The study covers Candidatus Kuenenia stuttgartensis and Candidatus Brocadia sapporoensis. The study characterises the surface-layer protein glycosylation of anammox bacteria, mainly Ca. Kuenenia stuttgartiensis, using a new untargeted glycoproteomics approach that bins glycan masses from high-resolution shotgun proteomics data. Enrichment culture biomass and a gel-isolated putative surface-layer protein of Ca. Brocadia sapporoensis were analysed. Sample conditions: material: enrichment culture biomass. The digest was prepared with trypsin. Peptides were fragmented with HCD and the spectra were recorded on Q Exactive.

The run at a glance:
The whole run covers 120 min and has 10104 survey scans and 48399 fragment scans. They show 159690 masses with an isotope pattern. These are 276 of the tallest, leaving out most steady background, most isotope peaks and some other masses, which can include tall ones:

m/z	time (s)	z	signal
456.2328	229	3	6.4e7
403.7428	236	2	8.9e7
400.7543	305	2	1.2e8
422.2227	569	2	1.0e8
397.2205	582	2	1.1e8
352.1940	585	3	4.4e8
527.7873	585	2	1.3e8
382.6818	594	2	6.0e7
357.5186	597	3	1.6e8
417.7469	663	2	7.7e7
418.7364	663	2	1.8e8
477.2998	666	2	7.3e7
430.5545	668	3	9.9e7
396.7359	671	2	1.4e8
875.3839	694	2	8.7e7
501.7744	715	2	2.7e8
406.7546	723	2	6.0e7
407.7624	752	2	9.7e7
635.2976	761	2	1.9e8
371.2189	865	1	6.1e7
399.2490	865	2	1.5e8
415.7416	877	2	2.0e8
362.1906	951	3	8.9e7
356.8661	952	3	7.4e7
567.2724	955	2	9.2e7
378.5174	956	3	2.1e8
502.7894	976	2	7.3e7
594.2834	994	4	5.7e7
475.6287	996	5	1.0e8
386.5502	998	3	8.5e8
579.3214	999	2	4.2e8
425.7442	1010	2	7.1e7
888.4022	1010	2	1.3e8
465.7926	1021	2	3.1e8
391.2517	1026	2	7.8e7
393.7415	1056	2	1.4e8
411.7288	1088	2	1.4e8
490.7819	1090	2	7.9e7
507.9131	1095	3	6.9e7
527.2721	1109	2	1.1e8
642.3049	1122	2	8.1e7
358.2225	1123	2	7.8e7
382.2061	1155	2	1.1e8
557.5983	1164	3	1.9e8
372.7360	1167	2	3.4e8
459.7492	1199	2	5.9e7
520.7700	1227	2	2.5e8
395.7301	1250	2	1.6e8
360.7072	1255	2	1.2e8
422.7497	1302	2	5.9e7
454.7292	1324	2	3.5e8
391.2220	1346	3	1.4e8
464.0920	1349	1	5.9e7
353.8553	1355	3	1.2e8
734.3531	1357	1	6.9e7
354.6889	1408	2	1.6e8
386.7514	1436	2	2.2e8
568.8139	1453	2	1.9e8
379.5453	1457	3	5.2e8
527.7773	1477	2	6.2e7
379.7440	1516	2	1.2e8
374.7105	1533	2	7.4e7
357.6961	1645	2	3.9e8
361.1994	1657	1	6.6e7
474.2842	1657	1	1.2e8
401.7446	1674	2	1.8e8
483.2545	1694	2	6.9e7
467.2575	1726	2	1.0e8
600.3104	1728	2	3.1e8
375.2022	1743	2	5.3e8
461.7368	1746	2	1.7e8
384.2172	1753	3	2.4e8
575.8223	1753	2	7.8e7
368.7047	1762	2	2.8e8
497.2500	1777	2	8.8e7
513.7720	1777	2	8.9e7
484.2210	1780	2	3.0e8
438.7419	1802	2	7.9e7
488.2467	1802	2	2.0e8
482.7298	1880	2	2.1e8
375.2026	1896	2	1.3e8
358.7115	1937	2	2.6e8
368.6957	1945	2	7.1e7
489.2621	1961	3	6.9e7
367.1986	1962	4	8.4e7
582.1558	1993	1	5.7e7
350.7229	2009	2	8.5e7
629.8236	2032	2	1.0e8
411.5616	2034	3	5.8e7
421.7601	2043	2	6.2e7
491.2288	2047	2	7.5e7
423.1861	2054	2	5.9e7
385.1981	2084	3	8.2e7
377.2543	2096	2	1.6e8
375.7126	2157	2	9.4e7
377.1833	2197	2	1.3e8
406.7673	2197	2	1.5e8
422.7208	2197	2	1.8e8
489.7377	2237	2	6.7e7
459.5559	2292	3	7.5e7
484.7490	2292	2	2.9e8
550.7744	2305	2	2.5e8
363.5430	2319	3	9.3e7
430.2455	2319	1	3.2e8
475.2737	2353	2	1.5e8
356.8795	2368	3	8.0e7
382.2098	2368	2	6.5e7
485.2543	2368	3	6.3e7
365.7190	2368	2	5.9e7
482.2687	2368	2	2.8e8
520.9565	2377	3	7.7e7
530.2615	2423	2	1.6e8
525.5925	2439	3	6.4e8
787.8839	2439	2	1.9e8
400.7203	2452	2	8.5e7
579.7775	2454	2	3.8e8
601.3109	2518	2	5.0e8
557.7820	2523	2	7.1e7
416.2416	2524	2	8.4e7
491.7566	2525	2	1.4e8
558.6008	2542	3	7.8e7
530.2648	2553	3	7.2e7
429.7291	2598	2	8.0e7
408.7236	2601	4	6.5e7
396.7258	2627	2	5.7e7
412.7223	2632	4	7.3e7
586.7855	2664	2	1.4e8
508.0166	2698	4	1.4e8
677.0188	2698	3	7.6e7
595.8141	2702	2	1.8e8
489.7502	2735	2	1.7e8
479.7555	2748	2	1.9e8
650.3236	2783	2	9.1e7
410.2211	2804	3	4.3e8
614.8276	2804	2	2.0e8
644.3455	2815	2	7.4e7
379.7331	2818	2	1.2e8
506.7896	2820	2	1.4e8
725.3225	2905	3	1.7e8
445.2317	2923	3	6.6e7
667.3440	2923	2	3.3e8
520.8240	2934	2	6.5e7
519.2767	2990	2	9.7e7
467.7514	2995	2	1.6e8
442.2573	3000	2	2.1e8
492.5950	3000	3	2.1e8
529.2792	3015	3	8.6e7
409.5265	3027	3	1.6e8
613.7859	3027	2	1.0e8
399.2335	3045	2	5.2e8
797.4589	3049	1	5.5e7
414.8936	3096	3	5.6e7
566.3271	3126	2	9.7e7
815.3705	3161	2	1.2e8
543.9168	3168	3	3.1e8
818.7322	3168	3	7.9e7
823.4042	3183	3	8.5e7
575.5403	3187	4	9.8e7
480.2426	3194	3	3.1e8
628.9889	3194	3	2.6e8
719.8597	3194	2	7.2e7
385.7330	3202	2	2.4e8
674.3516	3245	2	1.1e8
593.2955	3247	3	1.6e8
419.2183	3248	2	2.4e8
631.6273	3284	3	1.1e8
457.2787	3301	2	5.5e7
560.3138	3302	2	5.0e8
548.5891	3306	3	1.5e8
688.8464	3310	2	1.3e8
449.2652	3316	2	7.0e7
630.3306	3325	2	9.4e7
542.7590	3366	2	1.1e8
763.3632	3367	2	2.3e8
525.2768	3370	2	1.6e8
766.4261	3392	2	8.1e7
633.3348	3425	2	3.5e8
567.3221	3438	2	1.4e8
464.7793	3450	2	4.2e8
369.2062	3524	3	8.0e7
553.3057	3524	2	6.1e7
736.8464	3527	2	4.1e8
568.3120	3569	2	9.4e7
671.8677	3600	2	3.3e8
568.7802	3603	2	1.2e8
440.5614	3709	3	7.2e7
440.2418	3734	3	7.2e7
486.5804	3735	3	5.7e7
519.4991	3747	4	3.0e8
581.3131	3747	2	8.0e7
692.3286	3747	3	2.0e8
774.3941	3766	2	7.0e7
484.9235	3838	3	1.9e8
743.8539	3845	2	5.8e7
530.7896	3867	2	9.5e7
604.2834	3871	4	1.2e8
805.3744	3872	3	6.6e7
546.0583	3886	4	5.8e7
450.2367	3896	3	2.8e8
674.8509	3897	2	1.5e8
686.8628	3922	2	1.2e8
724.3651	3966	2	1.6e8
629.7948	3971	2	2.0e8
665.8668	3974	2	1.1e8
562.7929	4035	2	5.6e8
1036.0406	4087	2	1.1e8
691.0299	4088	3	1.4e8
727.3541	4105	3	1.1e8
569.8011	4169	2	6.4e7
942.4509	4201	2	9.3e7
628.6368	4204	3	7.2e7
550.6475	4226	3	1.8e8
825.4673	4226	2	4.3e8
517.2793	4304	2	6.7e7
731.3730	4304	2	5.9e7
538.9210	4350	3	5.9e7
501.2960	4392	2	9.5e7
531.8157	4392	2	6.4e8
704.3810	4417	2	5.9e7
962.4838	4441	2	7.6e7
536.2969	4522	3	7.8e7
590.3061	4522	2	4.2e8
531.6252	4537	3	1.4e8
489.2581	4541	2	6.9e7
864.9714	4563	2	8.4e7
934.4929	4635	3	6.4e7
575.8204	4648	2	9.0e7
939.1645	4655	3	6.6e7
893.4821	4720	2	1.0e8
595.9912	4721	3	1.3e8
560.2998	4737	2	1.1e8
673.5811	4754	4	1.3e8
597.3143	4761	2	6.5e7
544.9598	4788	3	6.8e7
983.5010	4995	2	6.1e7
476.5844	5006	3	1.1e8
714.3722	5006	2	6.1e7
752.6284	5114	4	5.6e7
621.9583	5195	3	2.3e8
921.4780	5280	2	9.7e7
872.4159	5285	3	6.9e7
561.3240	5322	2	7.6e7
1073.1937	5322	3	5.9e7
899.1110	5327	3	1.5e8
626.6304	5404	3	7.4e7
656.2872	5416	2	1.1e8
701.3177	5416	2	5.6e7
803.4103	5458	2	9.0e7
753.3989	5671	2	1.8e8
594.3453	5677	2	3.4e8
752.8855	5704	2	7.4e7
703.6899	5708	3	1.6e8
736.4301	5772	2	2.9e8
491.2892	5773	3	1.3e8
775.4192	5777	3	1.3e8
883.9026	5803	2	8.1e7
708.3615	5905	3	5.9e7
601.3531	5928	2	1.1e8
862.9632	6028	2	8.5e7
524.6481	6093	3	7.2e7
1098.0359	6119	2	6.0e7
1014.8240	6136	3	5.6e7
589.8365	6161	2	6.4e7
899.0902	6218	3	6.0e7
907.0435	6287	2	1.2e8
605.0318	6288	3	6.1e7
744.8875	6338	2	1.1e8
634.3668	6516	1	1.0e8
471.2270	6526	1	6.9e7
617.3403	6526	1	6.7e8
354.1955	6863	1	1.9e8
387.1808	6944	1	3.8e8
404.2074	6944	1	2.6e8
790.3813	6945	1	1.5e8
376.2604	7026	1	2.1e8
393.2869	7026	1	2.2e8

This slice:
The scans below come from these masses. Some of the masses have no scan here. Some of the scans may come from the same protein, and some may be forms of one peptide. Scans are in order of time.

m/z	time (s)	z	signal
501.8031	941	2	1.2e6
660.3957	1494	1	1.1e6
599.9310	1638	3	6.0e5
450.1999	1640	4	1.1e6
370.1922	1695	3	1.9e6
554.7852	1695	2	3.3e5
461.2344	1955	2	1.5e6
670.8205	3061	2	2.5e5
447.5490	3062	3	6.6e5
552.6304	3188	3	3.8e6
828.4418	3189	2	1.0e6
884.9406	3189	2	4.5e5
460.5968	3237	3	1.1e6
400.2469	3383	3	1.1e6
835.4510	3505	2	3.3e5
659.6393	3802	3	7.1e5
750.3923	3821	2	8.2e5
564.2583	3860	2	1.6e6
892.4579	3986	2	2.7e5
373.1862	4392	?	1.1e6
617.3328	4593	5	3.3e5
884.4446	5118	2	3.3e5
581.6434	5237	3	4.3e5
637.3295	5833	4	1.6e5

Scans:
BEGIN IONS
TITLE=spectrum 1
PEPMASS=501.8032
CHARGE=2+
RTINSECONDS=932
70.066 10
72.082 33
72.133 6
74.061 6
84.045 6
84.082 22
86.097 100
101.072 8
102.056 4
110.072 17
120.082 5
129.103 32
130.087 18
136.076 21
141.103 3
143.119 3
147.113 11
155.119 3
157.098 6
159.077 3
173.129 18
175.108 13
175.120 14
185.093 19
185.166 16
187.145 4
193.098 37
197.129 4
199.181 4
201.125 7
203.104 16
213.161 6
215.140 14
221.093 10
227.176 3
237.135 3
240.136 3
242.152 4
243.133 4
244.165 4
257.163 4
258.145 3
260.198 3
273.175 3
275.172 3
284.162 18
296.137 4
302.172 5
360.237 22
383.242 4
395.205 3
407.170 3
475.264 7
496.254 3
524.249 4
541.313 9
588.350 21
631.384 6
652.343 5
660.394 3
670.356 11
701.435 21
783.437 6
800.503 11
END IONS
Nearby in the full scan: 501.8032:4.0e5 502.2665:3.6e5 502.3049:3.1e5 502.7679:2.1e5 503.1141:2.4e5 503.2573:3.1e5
Candidate: TTVIIDGKR
Chance of being right: 99%
Also possible: none in contention
From: Formate dehydrogenase (fdhA_2, A0A2C9CJD0, Kuenenia stuttgartiensis)
Annotation:
86.10  imm L/I
72.08  imm V
84.08  imm K-NH3
360.24  y3
701.44  y6
588.35  y5
185.09  b2-H2O
173.13  internal-TV-CO
284.16  b3-H2O
185.17  internal-VI-CO
203.10  b2
175.12  y1
175.11  a2
800.50  y7
201.13  internal-TV
475.26  y4
74.06  a1
213.16  internal-VI
302.17  b3
199.18  internal-II-CO
227.18  internal-II

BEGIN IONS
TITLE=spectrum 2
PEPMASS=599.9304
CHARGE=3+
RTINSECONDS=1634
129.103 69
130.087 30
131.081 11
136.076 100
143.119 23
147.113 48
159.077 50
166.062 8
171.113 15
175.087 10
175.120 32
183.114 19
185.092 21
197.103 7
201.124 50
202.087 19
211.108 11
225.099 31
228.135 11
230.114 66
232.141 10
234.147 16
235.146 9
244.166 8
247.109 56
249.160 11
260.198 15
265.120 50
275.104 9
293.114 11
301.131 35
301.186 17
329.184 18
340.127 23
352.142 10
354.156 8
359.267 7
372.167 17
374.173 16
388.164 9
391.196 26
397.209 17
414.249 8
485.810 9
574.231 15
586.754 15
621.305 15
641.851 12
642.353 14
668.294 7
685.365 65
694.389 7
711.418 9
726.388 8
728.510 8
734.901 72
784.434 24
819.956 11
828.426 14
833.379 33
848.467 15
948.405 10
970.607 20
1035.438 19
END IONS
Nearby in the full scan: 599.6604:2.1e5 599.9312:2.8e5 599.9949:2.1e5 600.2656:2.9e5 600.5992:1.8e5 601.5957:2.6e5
Candidate: EYVAYHSDPDSHYSK
Chance of being right: 99%
Also possible: none in contention
From: 3-isopropylmalate dehydratase large subunit (leuC, Q1Q122, Kuenenia stuttgartiensis)
Annotation:
136.08  imm Y
129.10  y1-H2O
265.12  a2
147.11  y1
833.38  y7
130.09  y1-NH3
340.13  internal-HSD
1035.44  y9
397.21  y3
372.17  internal-AYH
374.17  b3-H2O
234.15  y2
586.75  y10 2+
621.31  y5
293.11  b2
948.41  y8
275.10  b2-H2O
388.16  internal-YHS
668.29  y11 2+

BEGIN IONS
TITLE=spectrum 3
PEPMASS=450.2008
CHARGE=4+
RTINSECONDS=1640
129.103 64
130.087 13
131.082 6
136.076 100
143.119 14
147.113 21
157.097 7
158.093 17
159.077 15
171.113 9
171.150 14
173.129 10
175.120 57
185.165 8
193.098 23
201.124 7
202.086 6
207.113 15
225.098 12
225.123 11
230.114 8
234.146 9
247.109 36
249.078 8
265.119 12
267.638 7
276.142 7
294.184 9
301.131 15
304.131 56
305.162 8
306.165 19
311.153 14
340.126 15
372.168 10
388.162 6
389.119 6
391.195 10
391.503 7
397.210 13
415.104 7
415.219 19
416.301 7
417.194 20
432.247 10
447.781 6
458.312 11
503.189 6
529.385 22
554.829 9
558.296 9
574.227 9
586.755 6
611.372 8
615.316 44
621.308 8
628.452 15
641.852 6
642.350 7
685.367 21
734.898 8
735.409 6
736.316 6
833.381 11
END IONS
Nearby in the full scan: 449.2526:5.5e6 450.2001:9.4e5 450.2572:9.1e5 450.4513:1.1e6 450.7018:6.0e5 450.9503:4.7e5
Same neutral mass as scan 2, in a different charge state and at about the same time. Recurring here: scan 2's y1, y2, y3, y7 and y10 2+.
Candidate: EYVAYHSDPDSHYSK
Chance of being right: 99%
Also possible: none in contention
From: 3-isopropylmalate dehydratase large subunit (leuC, Q1Q122, Kuenenia stuttgartiensis)
Annotation:
136.08  imm Y
129.10  y1-H2O
147.11  y1
417.19  y7 2+
340.13  internal-HSD
311.15  y5 2+
130.09  y1-NH3
397.21  y3
265.12  a2
833.38  y7
372.17  internal-AYH
234.15  y2
391.50  y10 3+
267.64  y4 2+
388.16  internal-YHS
503.19  internal-YHSD
586.76  y10 2+

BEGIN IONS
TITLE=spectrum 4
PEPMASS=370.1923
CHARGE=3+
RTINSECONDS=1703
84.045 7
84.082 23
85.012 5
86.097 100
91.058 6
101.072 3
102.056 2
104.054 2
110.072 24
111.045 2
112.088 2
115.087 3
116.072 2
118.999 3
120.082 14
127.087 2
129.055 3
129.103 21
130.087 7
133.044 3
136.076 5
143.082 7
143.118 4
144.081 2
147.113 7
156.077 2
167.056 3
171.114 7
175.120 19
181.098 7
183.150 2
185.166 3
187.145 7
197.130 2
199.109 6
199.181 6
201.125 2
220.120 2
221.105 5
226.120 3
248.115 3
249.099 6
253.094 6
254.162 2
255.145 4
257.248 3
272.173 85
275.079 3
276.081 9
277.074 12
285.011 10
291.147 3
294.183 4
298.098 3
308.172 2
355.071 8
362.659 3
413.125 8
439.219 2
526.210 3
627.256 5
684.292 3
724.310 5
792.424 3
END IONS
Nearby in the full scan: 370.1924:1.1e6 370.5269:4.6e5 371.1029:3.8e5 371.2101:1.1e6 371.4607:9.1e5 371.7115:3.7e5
Candidate: IPTLC(cam)HDPR
Chance of being right: 90%
Also possible: none in contention
From: Formate dehydrogenase (fdhA_2, A0A2C9CJD0, Kuenenia stuttgartiensis)
Annotation:
86.10  imm L/I
272.17  y2
110.07  imm H
175.12  y1
413.13  internal-C(cam)HD
171.11  internal-PT-CO
181.10  internal-PT-H2O
253.09  internal-HD
199.11  internal-PT
724.31  internal-PTLC(cam)HD
294.18  b3-H2O
255.15  y2-NH3
526.21  internal-LC(cam)HD
133.04  imm C(cam)
298.10  internal-C(cam)H
684.29  y5
254.16  y2-H2O
112.09  imm R-NH3
183.15  a2

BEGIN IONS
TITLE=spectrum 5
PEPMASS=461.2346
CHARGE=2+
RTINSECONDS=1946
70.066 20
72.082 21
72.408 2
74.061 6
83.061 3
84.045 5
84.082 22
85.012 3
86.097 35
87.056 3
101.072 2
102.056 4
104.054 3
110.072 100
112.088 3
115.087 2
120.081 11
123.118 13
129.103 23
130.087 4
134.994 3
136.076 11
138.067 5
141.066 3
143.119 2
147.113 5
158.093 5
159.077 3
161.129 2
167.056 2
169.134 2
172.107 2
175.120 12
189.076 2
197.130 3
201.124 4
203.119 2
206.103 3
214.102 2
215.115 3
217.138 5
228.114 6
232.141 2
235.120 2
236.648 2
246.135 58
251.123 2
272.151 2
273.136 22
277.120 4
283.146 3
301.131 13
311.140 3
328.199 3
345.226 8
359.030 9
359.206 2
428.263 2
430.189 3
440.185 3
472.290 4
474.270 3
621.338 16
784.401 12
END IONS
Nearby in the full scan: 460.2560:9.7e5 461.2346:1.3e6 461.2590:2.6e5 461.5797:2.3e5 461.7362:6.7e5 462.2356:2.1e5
Candidate: HYFEIGR
Chance of being right: 99%
Also possible: none in contention
From: 3-isopropylmalate dehydratase large subunit (leuC, Q1Q122, Kuenenia stuttgartiensis)
Annotation:
110.07  imm H
86.10  imm L/I
273.14  a2
621.34  y5
301.13  b2
784.40  y6
175.12  y1
120.08  imm F
136.08  imm Y
345.23  y3
84.05  imm E-H2O
158.09  y1-NH3
277.12  internal-FE
102.06  imm E
215.12  y2-NH3
474.27  y4
311.14  internal-YF
430.19  b3-H2O
283.15  internal-YF-CO
328.20  y3-NH3
440.19  internal-YFE
112.09  imm R-NH3
232.14  y2

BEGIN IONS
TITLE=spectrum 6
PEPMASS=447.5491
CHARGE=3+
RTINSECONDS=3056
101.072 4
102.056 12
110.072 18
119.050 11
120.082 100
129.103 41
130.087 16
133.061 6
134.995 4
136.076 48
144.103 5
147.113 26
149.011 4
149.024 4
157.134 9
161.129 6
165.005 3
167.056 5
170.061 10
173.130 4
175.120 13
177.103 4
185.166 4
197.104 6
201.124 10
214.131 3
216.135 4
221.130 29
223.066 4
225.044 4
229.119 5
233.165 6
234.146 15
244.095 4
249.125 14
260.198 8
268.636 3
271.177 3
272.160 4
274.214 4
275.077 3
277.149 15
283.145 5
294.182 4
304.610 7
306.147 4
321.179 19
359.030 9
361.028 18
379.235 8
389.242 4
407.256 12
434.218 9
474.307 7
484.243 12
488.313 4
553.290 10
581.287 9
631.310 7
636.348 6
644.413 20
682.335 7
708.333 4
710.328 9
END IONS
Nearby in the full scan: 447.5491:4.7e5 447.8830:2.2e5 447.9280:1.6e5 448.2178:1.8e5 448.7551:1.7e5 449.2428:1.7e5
Candidate: GRYGFEFYSSK
Chance of being right: 99%
Also possible: none in contention
From: Formate dehydrogenase (fdhA_2, A0A2C9CJD0, Kuenenia stuttgartiensis)
Annotation:
120.08  imm F
136.08  imm Y
129.10  y1-H2O
147.11  y1
321.18  y3
130.09  y1-NH3
234.15  y2
102.06  imm E
484.24  y4
553.29  a5
710.33  b6
581.29  b5
434.22  b4
631.31  y5
682.34  a6
197.10  b2-NH3
216.14  y2-H2O
214.13  b2

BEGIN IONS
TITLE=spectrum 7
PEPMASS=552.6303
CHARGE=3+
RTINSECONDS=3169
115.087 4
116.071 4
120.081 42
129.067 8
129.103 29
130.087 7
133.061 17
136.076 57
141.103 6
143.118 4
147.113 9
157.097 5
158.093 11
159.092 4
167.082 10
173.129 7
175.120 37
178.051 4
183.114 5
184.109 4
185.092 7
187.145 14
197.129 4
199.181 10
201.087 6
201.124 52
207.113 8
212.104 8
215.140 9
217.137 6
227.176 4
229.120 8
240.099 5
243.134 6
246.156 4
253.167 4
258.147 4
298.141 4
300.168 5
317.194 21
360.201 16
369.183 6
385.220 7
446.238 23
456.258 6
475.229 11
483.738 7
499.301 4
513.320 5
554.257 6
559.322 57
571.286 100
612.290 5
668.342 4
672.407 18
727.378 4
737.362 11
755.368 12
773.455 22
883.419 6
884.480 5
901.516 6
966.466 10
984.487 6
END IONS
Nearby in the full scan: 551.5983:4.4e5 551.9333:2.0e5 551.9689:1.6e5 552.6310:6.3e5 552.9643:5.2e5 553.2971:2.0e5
Candidate: RVEADPSQTILEAAR
Chance of being right: 99%
Also possible: none in contention
From: Formate dehydrogenase (fdhA_2, A0A2C9CJD0, Kuenenia stuttgartiensis)
Annotation:
571.29  b5
559.32  y5
201.12  internal-VE-CO
175.12  y1
446.24  y4
773.46  y7
317.19  y3
672.41  y6
187.15  internal-TI-CO
755.37  b7
737.36  b7-H2O
158.09  y1-NH3
966.47  b9-H2O
167.08  internal-PS-H2O
199.18  internal-IL-CO
215.14  internal-TI
229.12  internal-VE
385.22  b3
483.74  b9-H2O 2+
185.09  internal-PS
456.26  b4
901.52  y8
369.18  b7-H2O 2+
243.13  internal-LE
201.09  internal-EA
984.49  b9
554.26  b5-NH3
157.10  internal-PS-CO
884.48  y8-NH3
300.17  y3-NH3
668.34  b6
246.16  y2
727.38  a7
197.13  internal-TI-H2O
184.11  b3-H2O 2+
227.18  internal-IL

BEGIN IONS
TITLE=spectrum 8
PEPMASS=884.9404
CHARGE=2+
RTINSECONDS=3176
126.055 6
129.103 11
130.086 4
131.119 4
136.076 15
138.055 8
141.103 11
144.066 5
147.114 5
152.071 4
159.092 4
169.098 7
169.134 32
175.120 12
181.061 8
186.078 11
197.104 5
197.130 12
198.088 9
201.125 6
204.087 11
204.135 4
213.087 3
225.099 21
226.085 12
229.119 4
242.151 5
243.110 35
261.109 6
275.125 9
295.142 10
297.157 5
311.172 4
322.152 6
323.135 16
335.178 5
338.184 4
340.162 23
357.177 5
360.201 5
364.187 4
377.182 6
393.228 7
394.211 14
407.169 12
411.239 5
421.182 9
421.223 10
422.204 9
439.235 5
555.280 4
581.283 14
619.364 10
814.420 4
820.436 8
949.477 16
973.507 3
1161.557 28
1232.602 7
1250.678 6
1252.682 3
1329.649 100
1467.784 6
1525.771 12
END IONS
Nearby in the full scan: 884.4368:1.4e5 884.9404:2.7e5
Candidate: QNPVPAPDESNPAIYR selected as M+1
Chance of being right: 99%
Also possible: none in contention
From: Formate dehydrogenase (fdhA_2, A0A2C9CJD0, Kuenenia stuttgartiensis)
Annotation:
1329.65  y12
243.11  b2
169.13  internal-PV-CO
1161.56  y10
340.16  b3
225.10  b2-H2O
323.14  b3-NH3
949.48  y8
136.08  imm Y
581.28  y10 2+
175.12  y1
1525.77  y14
197.13  internal-PV
226.09  b2-NH3
141.10  internal-PA-CO
421.22  b4-H2O
619.36  y5
422.20  b4-NH3
820.44  y7
169.10  internal-PA
1232.60  y11
322.15  b3-H2O
439.24  b4
411.24  a4
311.17  internal-NPV
338.18  y2
213.09  internal-PD

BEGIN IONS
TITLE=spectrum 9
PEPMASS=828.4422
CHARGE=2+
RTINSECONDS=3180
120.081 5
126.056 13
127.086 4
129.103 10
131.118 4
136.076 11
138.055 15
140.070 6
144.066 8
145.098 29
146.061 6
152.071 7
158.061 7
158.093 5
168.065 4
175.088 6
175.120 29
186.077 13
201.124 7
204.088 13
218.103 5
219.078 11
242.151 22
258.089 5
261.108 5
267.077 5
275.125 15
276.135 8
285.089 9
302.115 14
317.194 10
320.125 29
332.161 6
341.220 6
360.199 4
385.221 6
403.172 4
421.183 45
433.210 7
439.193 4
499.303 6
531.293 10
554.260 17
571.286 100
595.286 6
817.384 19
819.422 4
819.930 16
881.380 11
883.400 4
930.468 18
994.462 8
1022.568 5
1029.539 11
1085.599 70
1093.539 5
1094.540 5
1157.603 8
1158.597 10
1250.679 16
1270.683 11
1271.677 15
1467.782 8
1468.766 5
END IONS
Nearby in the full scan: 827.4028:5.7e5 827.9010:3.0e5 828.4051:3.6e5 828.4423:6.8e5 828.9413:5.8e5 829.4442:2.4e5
Same neutral mass as scan 7, in a different charge state and at about the same time. The peaks in common include that scan's b3, b5, y1 and y3.
Candidate: RVEADPSQTILEAAR
Chance of being right: 90%
Also possible: none in contention
From: Formate dehydrogenase (fdhA_2, A0A2C9CJD0, Kuenenia stuttgartiensis)
Annotation:
571.29  b5
1085.60  y10
175.12  y1
554.26  b5-NH3
819.93  prec-NH3 2+
317.19  y3
433.21  b8-H2O 2+
385.22  b3
158.09  y1-NH3

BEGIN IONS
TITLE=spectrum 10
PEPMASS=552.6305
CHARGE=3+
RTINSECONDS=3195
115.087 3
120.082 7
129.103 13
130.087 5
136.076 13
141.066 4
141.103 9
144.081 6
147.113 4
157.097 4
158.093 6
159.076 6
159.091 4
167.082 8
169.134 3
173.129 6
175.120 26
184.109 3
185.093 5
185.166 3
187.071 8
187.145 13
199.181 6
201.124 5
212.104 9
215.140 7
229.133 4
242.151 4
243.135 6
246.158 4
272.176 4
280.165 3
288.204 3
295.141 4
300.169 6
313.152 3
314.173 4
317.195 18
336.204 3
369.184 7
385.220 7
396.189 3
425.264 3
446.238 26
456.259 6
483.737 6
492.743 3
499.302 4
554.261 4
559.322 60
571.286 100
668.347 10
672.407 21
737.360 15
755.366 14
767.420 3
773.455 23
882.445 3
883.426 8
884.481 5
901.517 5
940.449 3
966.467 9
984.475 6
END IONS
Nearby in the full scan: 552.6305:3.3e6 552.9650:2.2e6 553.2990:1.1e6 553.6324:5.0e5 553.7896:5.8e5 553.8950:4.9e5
Same neutral mass as scan 9, at another charge and at about the same time. Recurring here: that scan's b3, b5, y1 and y3.
Candidate: RVEADPSQTILEAAR
Chance of being right: 99%
Also possible: none in contention
From: Formate dehydrogenase (fdhA_2, A0A2C9CJD0, Kuenenia stuttgartiensis)
Annotation:
571.29  b5
559.32  y5
175.12  y1
446.24  y4
773.46  y7
672.41  y6
317.20  y3
737.36  b7-H2O
755.37  b7
187.15  internal-TI-CO
966.47  b9-H2O
883.43  b8
167.08  internal-PS-H2O
187.07  internal-AD
369.18  b7-H2O 2+
215.14  internal-TI
385.22  b3
159.08  internal-AD-CO
300.17  y3-NH3
456.26  b4
984.48  b9
158.09  y1-NH3
483.74  b9-H2O 2+
243.14  internal-LE
901.52  y8
185.09  internal-PS
884.48  y8-NH3
246.16  y2
229.13  y2-NH3
554.26  b5-NH3
314.17  internal-LEA
295.14  internal-PSQ-H2O
157.10  internal-PS-CO
184.11  b3-H2O 2+
280.17  y5 2+
492.74  b9 2+
313.15  internal-PSQ

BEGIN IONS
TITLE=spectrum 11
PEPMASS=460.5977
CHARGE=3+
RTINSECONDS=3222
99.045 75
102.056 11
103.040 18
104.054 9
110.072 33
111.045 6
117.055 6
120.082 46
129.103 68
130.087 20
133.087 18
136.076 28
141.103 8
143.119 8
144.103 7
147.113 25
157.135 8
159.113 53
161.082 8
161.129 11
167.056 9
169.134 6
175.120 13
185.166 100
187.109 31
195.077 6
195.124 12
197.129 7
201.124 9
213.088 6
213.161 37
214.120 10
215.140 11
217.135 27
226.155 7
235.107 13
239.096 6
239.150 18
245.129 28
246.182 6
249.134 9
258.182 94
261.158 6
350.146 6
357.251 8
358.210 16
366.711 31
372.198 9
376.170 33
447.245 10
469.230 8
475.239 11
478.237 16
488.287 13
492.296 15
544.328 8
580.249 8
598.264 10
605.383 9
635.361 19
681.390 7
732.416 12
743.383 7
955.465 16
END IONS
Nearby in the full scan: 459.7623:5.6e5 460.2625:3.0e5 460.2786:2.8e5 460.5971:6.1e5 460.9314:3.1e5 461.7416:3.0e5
Candidate: IVLVPDHFTPNK
Chance of being right: 99%
Also possible: none in contention
From: 3-isopropylmalate dehydratase large subunit (leuC, Q1Q122, Kuenenia stuttgartiensis)
Annotation:
185.17  a2
129.10  y1-H2O
120.08  imm F
213.16  b2
110.07  imm H
147.11  y1
130.09  y1-NH3
955.47  y8
358.21  y3
478.24  y8 2+
598.26  internal-PDHFT
372.20  y6 2+
469.23  y8-H2O 2+
743.38  y6
350.15  internal-PDH
261.16  y2

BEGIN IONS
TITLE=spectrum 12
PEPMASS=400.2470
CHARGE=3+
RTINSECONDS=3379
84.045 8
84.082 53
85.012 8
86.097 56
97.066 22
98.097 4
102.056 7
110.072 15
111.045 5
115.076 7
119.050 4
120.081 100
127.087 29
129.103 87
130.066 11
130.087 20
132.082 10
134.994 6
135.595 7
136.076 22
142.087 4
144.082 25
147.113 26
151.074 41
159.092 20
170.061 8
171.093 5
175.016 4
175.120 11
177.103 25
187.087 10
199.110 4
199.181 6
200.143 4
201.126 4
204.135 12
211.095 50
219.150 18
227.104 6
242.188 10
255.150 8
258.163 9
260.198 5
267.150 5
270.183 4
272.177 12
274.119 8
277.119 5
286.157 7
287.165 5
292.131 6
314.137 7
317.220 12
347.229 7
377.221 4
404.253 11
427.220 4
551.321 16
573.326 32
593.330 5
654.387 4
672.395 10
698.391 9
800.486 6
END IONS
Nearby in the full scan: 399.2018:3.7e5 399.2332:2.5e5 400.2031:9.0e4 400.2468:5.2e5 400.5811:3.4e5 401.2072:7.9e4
Candidate: VWLKVPESIK
Chance of being right: 99%
Also possible: none in contention
From: 3-isopropylmalate dehydratase large subunit (leuC, Q1Q122, Kuenenia stuttgartiensis)
Annotation:
129.10  y1-H2O
86.10  imm L/I
84.08  imm K-NH3
573.33  y5
147.11  y1
130.09  y1-NH3
159.09  imm W
672.40  y6
242.19  y2-H2O
258.16  a2
84.05  imm E-H2O
314.14  internal-PES
347.23  y3
102.06  imm E
286.16  b2
800.49  y7
260.20  y2
287.17  y5 2+
427.22  internal-PESI
654.39  y6-H2O

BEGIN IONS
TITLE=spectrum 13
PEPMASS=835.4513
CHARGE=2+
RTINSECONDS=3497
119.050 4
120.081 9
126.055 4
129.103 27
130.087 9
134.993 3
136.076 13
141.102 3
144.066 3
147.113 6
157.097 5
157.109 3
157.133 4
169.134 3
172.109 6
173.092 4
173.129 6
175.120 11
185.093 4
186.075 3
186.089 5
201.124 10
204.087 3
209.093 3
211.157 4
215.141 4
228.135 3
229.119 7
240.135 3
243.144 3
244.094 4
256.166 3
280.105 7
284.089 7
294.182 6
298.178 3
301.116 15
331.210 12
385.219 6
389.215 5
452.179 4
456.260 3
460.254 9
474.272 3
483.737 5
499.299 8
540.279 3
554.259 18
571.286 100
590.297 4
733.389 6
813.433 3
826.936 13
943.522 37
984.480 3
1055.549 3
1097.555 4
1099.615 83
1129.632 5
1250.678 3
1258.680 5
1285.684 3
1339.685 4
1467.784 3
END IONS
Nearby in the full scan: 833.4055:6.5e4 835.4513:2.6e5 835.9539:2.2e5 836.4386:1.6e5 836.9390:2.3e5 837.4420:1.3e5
Compared with scan 9, the neutral mass is about 14.02 Da heavier. The peaks in common include scan 9's b3 and b5. Moved by the same mass: scan 9's y3 to 331.21, y10 to 1099.62.
Candidate: RVEADPSQTILEAAR(me)
Chance of being right: 80%
Also possible: none in contention
From: Formate dehydrogenase (fdhA_2, A0A2C9CJD0, Kuenenia stuttgartiensis), if the peptide is right
Annotation:
571.29  b5
1099.62  y10
554.26  b5-NH3
826.94  prec-NH3 2+
331.21  y3
201.12  internal-VE-CO
460.25  y4
229.12  internal-VE
385.22  b3
172.11  y1-NH3
157.10  internal-PS-CO
483.74  b9-H2O 2+
1097.56  b10
215.14  internal-TI
185.09  internal-PS
1339.69  b12
1285.68  y12
456.26  b4
540.28  b10-H2O 2+
243.14  y2-NH3
984.48  b9

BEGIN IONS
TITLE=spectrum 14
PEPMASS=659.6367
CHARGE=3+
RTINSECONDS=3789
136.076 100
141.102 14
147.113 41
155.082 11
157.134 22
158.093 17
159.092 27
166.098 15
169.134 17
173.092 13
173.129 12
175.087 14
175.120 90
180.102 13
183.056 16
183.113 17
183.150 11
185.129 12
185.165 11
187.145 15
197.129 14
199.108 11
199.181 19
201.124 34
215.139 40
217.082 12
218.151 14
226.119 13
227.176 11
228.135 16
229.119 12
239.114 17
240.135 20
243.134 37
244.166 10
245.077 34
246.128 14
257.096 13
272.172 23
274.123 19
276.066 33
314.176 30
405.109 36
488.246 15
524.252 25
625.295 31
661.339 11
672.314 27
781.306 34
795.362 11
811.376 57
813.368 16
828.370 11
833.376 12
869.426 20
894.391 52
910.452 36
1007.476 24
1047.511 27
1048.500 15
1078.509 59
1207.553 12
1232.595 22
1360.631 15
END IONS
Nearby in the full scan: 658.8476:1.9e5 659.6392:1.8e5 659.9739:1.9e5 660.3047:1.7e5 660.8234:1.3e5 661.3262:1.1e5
Candidate: IC(cam)DEVQGQHVWTFSDR
Chance of being right: 99%
Also possible: none in contention
From: Formate dehydrogenase (fdhA_2, A0A2C9CJD0, Kuenenia stuttgartiensis)
Annotation:
175.12  y1
811.38  y6
405.11  internal-C(cam)DE
910.45  y7
625.30  y5
672.31  y11-NH3 2+
159.09  imm W
1047.51  y8
524.25  y4
1232.60  y10
274.12  b2
158.09  y1-NH3
1360.63  y11
246.13  a2

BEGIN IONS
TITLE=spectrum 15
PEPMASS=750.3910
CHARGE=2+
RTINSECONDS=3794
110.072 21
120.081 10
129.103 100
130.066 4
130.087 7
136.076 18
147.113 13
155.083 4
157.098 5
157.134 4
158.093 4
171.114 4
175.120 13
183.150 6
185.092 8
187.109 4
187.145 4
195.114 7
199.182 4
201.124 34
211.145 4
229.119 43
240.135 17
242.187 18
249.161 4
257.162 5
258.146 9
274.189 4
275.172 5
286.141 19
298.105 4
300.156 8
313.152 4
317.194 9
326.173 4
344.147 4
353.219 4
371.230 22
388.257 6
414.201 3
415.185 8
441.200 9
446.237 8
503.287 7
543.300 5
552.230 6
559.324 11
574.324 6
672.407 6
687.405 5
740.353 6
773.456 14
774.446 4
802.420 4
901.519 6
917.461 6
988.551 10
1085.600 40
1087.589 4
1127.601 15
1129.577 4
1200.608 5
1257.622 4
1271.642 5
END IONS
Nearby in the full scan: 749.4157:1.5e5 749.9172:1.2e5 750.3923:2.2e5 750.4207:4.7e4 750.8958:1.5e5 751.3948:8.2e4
Against scan 7, the neutral mass is about 156.10 Da lighter. Recurring here: that scan's y1, y3, y4, y5, y6, y7 and y8. Shifted by that mass: scan 7's b3 to 229.12 (b2 here), b4 to 300.16 (b3 here), b5 to 415.19 (b4 here).
Candidate: VEADPSQTILEAAR
Chance of being right: 99%
Also possible: none in contention
From: Formate dehydrogenase (fdhA_2, A0A2C9CJD0, Kuenenia stuttgartiensis)
Annotation:
229.12  b2
1085.60  y10
201.12  a2
773.46  y7
175.12  y1
559.32  y5
988.55  y9
317.19  y3
300.16  b3
415.19  b4
446.24  y4
672.41  y6
901.52  y8
543.30  y10 2+
1200.61  y11
313.15  internal-PSQ
158.09  y1-NH3
414.20  internal-PSQT
Another precursor seems to contribute: IKEPLDDLADLQK/2 at m/z 749.42, with y1 147.11, b2 242.19, y2 275.17, b3 371.23, y3 388.26, y4 503.29, y5 574.32, y6 687.41, y8 917.46, y10 1127.60

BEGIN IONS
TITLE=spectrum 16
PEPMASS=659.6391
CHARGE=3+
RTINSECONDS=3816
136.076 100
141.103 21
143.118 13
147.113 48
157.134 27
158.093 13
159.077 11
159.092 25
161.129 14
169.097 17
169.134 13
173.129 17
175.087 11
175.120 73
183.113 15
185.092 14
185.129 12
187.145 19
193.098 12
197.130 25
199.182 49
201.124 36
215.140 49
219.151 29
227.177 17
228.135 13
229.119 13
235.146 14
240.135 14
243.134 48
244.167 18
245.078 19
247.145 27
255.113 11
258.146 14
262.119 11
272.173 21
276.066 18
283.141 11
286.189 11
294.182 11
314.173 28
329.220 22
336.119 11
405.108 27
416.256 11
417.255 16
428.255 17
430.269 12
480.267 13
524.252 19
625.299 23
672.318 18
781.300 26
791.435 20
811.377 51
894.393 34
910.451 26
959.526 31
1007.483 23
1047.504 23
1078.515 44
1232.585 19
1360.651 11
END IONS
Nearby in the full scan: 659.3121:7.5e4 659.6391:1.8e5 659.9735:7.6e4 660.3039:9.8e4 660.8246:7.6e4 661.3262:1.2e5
The same precursor as scan 14 and at about the same time. Recurring here: that scan's y1, y4, y5, y6, y7, y8, y10 and y11.
Candidate: IC(cam)DEVQGQHVWTFSDR
Chance of being right: 98%
Also possible: none in contention
From: Formate dehydrogenase (fdhA_2, A0A2C9CJD0, Kuenenia stuttgartiensis)
Annotation:
175.12  y1
811.38  y6
405.11  internal-C(cam)DE
910.45  y7
159.09  imm W
1047.50  y8
625.30  y5
524.25  y4
1232.59  y10
672.32  y11-NH3 2+
158.09  y1-NH3
1360.65  y11

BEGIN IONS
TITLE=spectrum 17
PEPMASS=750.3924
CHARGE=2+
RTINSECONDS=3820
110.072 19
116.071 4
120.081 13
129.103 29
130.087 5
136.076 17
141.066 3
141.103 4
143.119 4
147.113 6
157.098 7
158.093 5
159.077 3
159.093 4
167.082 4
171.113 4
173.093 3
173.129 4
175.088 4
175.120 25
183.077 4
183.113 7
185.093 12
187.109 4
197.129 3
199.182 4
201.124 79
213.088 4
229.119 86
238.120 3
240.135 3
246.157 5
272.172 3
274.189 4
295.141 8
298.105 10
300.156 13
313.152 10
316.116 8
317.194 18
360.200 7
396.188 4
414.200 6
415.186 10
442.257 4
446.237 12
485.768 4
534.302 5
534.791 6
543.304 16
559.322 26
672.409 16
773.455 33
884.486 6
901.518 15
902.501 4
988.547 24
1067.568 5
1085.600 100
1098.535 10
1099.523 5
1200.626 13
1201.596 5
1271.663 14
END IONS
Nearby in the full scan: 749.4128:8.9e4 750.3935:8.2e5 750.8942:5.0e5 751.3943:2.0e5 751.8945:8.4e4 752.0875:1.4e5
Same precursor as scan 15 and at about the same time. Shared peaks include scan 15's y5, y6, y7, y8, y9, y10, y10 2+ and y11.
Candidate: VEADPSQTILEAAR
Chance of being right: 99%
Also possible: none in contention
From: Formate dehydrogenase (fdhA_2, A0A2C9CJD0, Kuenenia stuttgartiensis)
Annotation:
1085.60  y10
229.12  b2
201.12  a2
773.46  y7
559.32  y5
175.12  y1
988.55  y9
317.19  y3
543.30  y10 2+
672.41  y6
901.52  y8
1271.66  y12
300.16  b3
1200.63  y11
446.24  y4
185.09  internal-PS
415.19  b4
313.15  internal-PSQ
298.11  internal-EAD-H2O
316.12  internal-EAD
295.14  internal-PSQ-H2O
157.10  internal-PS-CO
414.20  internal-PSQT
884.49  y8-NH3
534.79  y10-NH3 2+
534.30  y10-H2O 2+
246.16  y2
158.09  y1-NH3
213.09  internal-DP
442.26  y8-H2O 2+
167.08  internal-PS-H2O
485.77  y9-H2O 2+

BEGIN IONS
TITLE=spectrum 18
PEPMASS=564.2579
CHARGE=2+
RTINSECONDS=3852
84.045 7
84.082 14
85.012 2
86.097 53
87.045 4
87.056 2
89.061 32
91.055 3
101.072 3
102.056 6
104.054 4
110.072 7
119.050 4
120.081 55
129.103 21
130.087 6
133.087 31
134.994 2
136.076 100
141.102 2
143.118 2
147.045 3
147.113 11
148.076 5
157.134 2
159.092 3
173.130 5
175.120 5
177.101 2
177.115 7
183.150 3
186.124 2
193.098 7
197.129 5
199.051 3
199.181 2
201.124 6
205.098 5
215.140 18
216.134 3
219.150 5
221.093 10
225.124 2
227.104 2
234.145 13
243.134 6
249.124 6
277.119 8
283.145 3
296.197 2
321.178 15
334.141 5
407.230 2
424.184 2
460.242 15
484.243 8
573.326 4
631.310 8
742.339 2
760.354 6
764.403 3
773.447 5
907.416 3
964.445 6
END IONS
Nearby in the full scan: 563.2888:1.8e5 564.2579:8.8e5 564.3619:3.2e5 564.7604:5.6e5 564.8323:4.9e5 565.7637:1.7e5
Relative to scan 6, the neutral mass is about 213.12 Da lighter. Recurring here: that scan's y1, y2, y3, y4 and y5. Moved by the same mass: scan 6's b4 to 221.09 (b2 here).
Candidate: YGFEFYSSK
Chance of being right: 99%
Also possible: none in contention
From: Formate dehydrogenase (fdhA_2, A0A2C9CJD0, Kuenenia stuttgartiensis)
Annotation:
136.08  imm Y
120.08  imm F
129.10  y1-H2O
321.18  y3
84.08  imm K-NH3
234.15  y2
147.11  y1
221.09  b2
277.12  internal-FE
631.31  y5
484.24  y4
193.10  a2
84.05  imm E-H2O
964.45  y8
760.35  y6
249.12  internal-FE-CO
130.09  y1-NH3
102.06  imm E
334.14  internal-GFE
205.10  internal-GF
216.13  y2-H2O
907.42  y7
177.10  internal-GF-CO
742.34  y6-H2O

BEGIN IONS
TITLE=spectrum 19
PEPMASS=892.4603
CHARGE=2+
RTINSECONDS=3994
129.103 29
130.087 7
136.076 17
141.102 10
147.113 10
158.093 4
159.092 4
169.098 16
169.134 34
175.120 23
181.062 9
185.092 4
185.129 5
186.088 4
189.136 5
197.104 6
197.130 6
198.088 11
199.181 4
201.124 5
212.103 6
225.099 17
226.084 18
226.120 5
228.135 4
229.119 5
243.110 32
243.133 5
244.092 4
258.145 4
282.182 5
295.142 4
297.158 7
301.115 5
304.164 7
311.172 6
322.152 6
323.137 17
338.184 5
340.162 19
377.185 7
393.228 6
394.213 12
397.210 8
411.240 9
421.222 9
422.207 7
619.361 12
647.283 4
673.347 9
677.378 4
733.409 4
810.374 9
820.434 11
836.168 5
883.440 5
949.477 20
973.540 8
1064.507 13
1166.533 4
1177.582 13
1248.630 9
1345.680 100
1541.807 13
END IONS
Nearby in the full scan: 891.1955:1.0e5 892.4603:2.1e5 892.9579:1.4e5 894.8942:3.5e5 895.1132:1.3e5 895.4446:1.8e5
Candidate: QNPVPALDESNPAIYR
Chance of being right: 99%
Also possible: none in contention
From: a variant or close relative of Formate dehydrogenase (fdhA_2, A0A2C9CJD0, Kuenenia stuttgartiensis)
Annotation:
1345.68  y12
169.13  internal-PV-CO
243.11  b2
175.12  y1
949.48  y8
340.16  b3
226.08  b2-NH3
225.10  b2-H2O
136.08  imm Y
323.14  b3-NH3
169.10  internal-PA
1064.51  y9
1541.81  y14
1177.58  y10
619.36  y5
820.43  y7
141.10  internal-PA-CO
673.35  y12 2+
421.22  b4-H2O
1248.63  y11
397.21  internal-PALD
422.21  b4-NH3
197.13  internal-PV
212.10  internal-NP
322.15  b3-H2O
311.17  internal-NPV
201.12  internal-LD-CO
282.18  internal-PAL
185.13  internal-AL
338.18  y2
229.12  internal-LD
733.41  y6
158.09  y1-NH3

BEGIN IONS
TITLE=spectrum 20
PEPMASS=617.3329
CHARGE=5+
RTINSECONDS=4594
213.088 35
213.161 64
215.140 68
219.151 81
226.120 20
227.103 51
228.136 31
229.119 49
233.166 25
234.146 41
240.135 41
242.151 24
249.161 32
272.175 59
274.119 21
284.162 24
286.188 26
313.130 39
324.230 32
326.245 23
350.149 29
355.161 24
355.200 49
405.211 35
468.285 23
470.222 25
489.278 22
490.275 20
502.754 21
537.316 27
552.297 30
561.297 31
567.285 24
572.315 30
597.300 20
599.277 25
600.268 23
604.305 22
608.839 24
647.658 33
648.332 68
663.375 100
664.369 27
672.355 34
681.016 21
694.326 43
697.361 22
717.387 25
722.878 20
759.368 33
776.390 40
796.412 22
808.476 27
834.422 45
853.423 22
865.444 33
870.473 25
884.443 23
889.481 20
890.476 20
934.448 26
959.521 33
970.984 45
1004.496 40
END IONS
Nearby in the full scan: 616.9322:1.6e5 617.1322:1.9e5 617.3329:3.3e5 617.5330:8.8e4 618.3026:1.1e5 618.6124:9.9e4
Candidate: VFDPEKIVLVPDHFTPNKDIQSAQQSK selected as M+2
Chance of being right: 90%
Also possible: none in contention
From: 3-isopropylmalate dehydratase large subunit (leuC, Q1Q122, Kuenenia stuttgartiensis)
Annotation:
219.15  a2
648.33  y6
355.20  internal-PEK
970.98  y17 2+
234.15  y2
1004.50  y9
776.39  y7
672.36  y12 2+
759.37  y7-NH3
647.66  y17 3+
561.30  y5
350.15  internal-PDH
326.25  internal-IVL
468.29  internal-PEKI
796.41  y14 2+
502.75  y9 2+
722.88  y13 2+
889.48  y8

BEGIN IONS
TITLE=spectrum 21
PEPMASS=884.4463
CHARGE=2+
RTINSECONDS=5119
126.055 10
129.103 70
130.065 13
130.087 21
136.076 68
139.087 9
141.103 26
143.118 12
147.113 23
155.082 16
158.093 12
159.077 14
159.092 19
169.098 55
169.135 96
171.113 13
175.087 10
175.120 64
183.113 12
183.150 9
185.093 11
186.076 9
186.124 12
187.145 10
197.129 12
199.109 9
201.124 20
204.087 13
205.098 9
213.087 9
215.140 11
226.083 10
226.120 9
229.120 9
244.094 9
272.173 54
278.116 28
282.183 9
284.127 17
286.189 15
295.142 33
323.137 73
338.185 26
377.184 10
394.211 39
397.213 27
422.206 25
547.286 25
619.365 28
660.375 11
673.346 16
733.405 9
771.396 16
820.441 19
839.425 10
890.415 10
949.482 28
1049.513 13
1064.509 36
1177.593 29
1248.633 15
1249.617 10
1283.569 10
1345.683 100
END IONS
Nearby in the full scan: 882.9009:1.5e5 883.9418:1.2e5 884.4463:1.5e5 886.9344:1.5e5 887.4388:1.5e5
Candidate: QNPVPAPDESNPAIYR
Chance of being right: 90%
Also possible: none in contention
From: Formate dehydrogenase (fdhA_2, A0A2C9CJD0, Kuenenia stuttgartiensis)
Annotation:
323.14  b3-NH3
136.08  imm Y
175.12  y1
1064.51  y9
949.48  y8
619.37  y5
338.19  y2
422.21  b4-NH3
820.44  y7
284.13  internal-APD
158.09  y1-NH3
226.08  b2-NH3
282.18  internal-PAI
733.41  y6

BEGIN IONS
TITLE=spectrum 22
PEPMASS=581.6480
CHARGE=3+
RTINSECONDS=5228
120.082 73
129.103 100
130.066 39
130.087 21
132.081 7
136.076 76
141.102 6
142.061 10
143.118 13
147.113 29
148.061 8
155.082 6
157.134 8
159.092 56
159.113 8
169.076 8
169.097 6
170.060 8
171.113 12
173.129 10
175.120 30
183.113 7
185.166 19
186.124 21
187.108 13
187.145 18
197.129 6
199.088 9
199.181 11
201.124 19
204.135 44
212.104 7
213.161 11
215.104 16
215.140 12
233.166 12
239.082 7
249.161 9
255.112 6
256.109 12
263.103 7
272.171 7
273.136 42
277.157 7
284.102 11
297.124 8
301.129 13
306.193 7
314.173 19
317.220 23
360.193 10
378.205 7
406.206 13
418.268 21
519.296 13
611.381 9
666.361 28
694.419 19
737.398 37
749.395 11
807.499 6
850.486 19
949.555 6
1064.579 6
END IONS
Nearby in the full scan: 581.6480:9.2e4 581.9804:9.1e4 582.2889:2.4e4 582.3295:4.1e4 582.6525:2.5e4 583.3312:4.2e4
Candidate: NWTSGKDFILYTIGK
Chance of being right: 90%
Also possible: none in contention
From: 3-isopropylmalate dehydratase large subunit (leuC, Q1Q122, Kuenenia stuttgartiensis)
Annotation:
129.10  y1-H2O
136.08  imm Y
120.08  imm F
159.09  imm W
204.14  y2
273.14  a2
147.11  y1
317.22  y3
418.27  y4
130.09  y1-NH3
186.12  y2-H2O
201.12  y4-NH3 2+
694.42  y6
187.15  internal-TI-CO
143.12  internal-IG-CO
301.13  b2
187.11  y2-NH3
171.11  internal-IG
215.14  internal-TI
284.10  b2-NH3
360.19  internal-LYT-H2O
249.16  internal-LY-CO
159.11  y3 2+
378.21  internal-LYT
277.16  internal-LY
263.10  internal-DF
807.50  y7
197.13  internal-TI-H2O

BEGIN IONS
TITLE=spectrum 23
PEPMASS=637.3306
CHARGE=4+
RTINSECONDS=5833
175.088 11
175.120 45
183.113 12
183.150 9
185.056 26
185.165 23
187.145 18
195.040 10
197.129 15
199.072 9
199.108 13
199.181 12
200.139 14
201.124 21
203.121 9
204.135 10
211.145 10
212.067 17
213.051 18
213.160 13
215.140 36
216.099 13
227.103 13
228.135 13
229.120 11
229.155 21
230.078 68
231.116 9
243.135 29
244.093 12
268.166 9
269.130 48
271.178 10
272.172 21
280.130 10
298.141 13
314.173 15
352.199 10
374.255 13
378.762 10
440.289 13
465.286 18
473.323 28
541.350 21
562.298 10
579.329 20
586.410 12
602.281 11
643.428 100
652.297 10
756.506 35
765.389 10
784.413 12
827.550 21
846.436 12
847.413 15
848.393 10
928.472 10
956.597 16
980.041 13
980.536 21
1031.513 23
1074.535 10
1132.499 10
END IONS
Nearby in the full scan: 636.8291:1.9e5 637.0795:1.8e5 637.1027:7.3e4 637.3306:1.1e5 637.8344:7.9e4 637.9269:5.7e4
Candidate: DNINEPFREASWEEAIGLVAKR selected as M+2
Chance of being right: 85%
Also possible: none in contention
From: Formate dehydrogenase (fdhA_2, A0A2C9CJD0, Kuenenia stuttgartiensis)
Annotation:
643.43  y6
230.08  b2
175.12  y1
756.51  y7
473.32  y4
827.55  y8
980.54  y17 2+ iso1
213.05  b2-NH3
212.07  b2-H2O
956.60  y9
314.17  internal-EAI
980.04  y17 2+
374.26  y3
586.41  y5
378.76  y7 2+

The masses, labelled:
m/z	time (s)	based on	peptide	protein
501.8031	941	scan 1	TTVIIDGKR	Formate dehydrogenase (A0A2C9CJD0)
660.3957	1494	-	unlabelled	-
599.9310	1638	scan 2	EYVAYHSDPDSHYSK	leuC
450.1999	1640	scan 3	EYVAYHSDPDSHYSK	leuC
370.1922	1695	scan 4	IPTLC(cam)HDPR	Formate dehydrogenase (A0A2C9CJD0)
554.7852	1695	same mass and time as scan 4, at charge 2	IPTLC(cam)HDPR	Formate dehydrogenase (A0A2C9CJD0)
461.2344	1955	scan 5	HYFEIGR	leuC
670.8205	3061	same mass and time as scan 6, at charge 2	GRYGFEFYSSK	Formate dehydrogenase (A0A2C9CJD0)
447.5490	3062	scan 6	GRYGFEFYSSK	Formate dehydrogenase (A0A2C9CJD0)
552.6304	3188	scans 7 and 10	RVEADPSQTILEAAR	Formate dehydrogenase (A0A2C9CJD0)
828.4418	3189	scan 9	RVEADPSQTILEAAR	Formate dehydrogenase (A0A2C9CJD0)
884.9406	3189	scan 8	QNPVPAPDESNPAIYR selected as M+1	Formate dehydrogenase (A0A2C9CJD0)
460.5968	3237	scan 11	IVLVPDHFTPNK	leuC
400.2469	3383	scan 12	VWLKVPESIK	leuC
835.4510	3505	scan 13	RVEADPSQTILEAAR(me) (uncertain)	Formate dehydrogenase (A0A2C9CJD0), if the peptide is right
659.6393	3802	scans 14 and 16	IC(cam)DEVQGQHVWTFSDR	Formate dehydrogenase (A0A2C9CJD0)
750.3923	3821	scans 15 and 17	VEADPSQTILEAAR	Formate dehydrogenase (A0A2C9CJD0)
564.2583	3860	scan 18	YGFEFYSSK	Formate dehydrogenase (A0A2C9CJD0)
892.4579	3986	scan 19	QNPVPALDESNPAIYR	a variant or close relative of Formate dehydrogenase (A0A2C9CJD0)
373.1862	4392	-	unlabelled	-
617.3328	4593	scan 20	VFDPEKIVLVPDHFTPNKDIQSAQQSK selected as M+2	leuC
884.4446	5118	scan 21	QNPVPAPDESNPAIYR	Formate dehydrogenase (A0A2C9CJD0)
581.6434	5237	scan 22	NWTSGKDFILYTIGK	leuC
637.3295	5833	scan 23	DNINEPFREASWEEAIGLVAKR selected as M+2	Formate dehydrogenase (A0A2C9CJD0)

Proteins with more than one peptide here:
- Scans 1, 4, 6, 7, 8, 9, 10, 14, 15, 16, 17, 18, 19, 21 and 23: 10 peptides of Formate dehydrogenase (fdhA_2, A0A2C9CJD0, Kuenenia stuttgartiensis) or of its close relatives. Scan 13 may belong here too.
- Scans 2, 3, 5, 11, 12, 20 and 22: 6 peptides of 3-isopropylmalate dehydratase large subunit (leuC, Q1Q122, Kuenenia stuttgartiensis). These scans cover residues 61-87, 100-106, 160-169, 178-192 and 252-266 of its 437 residues.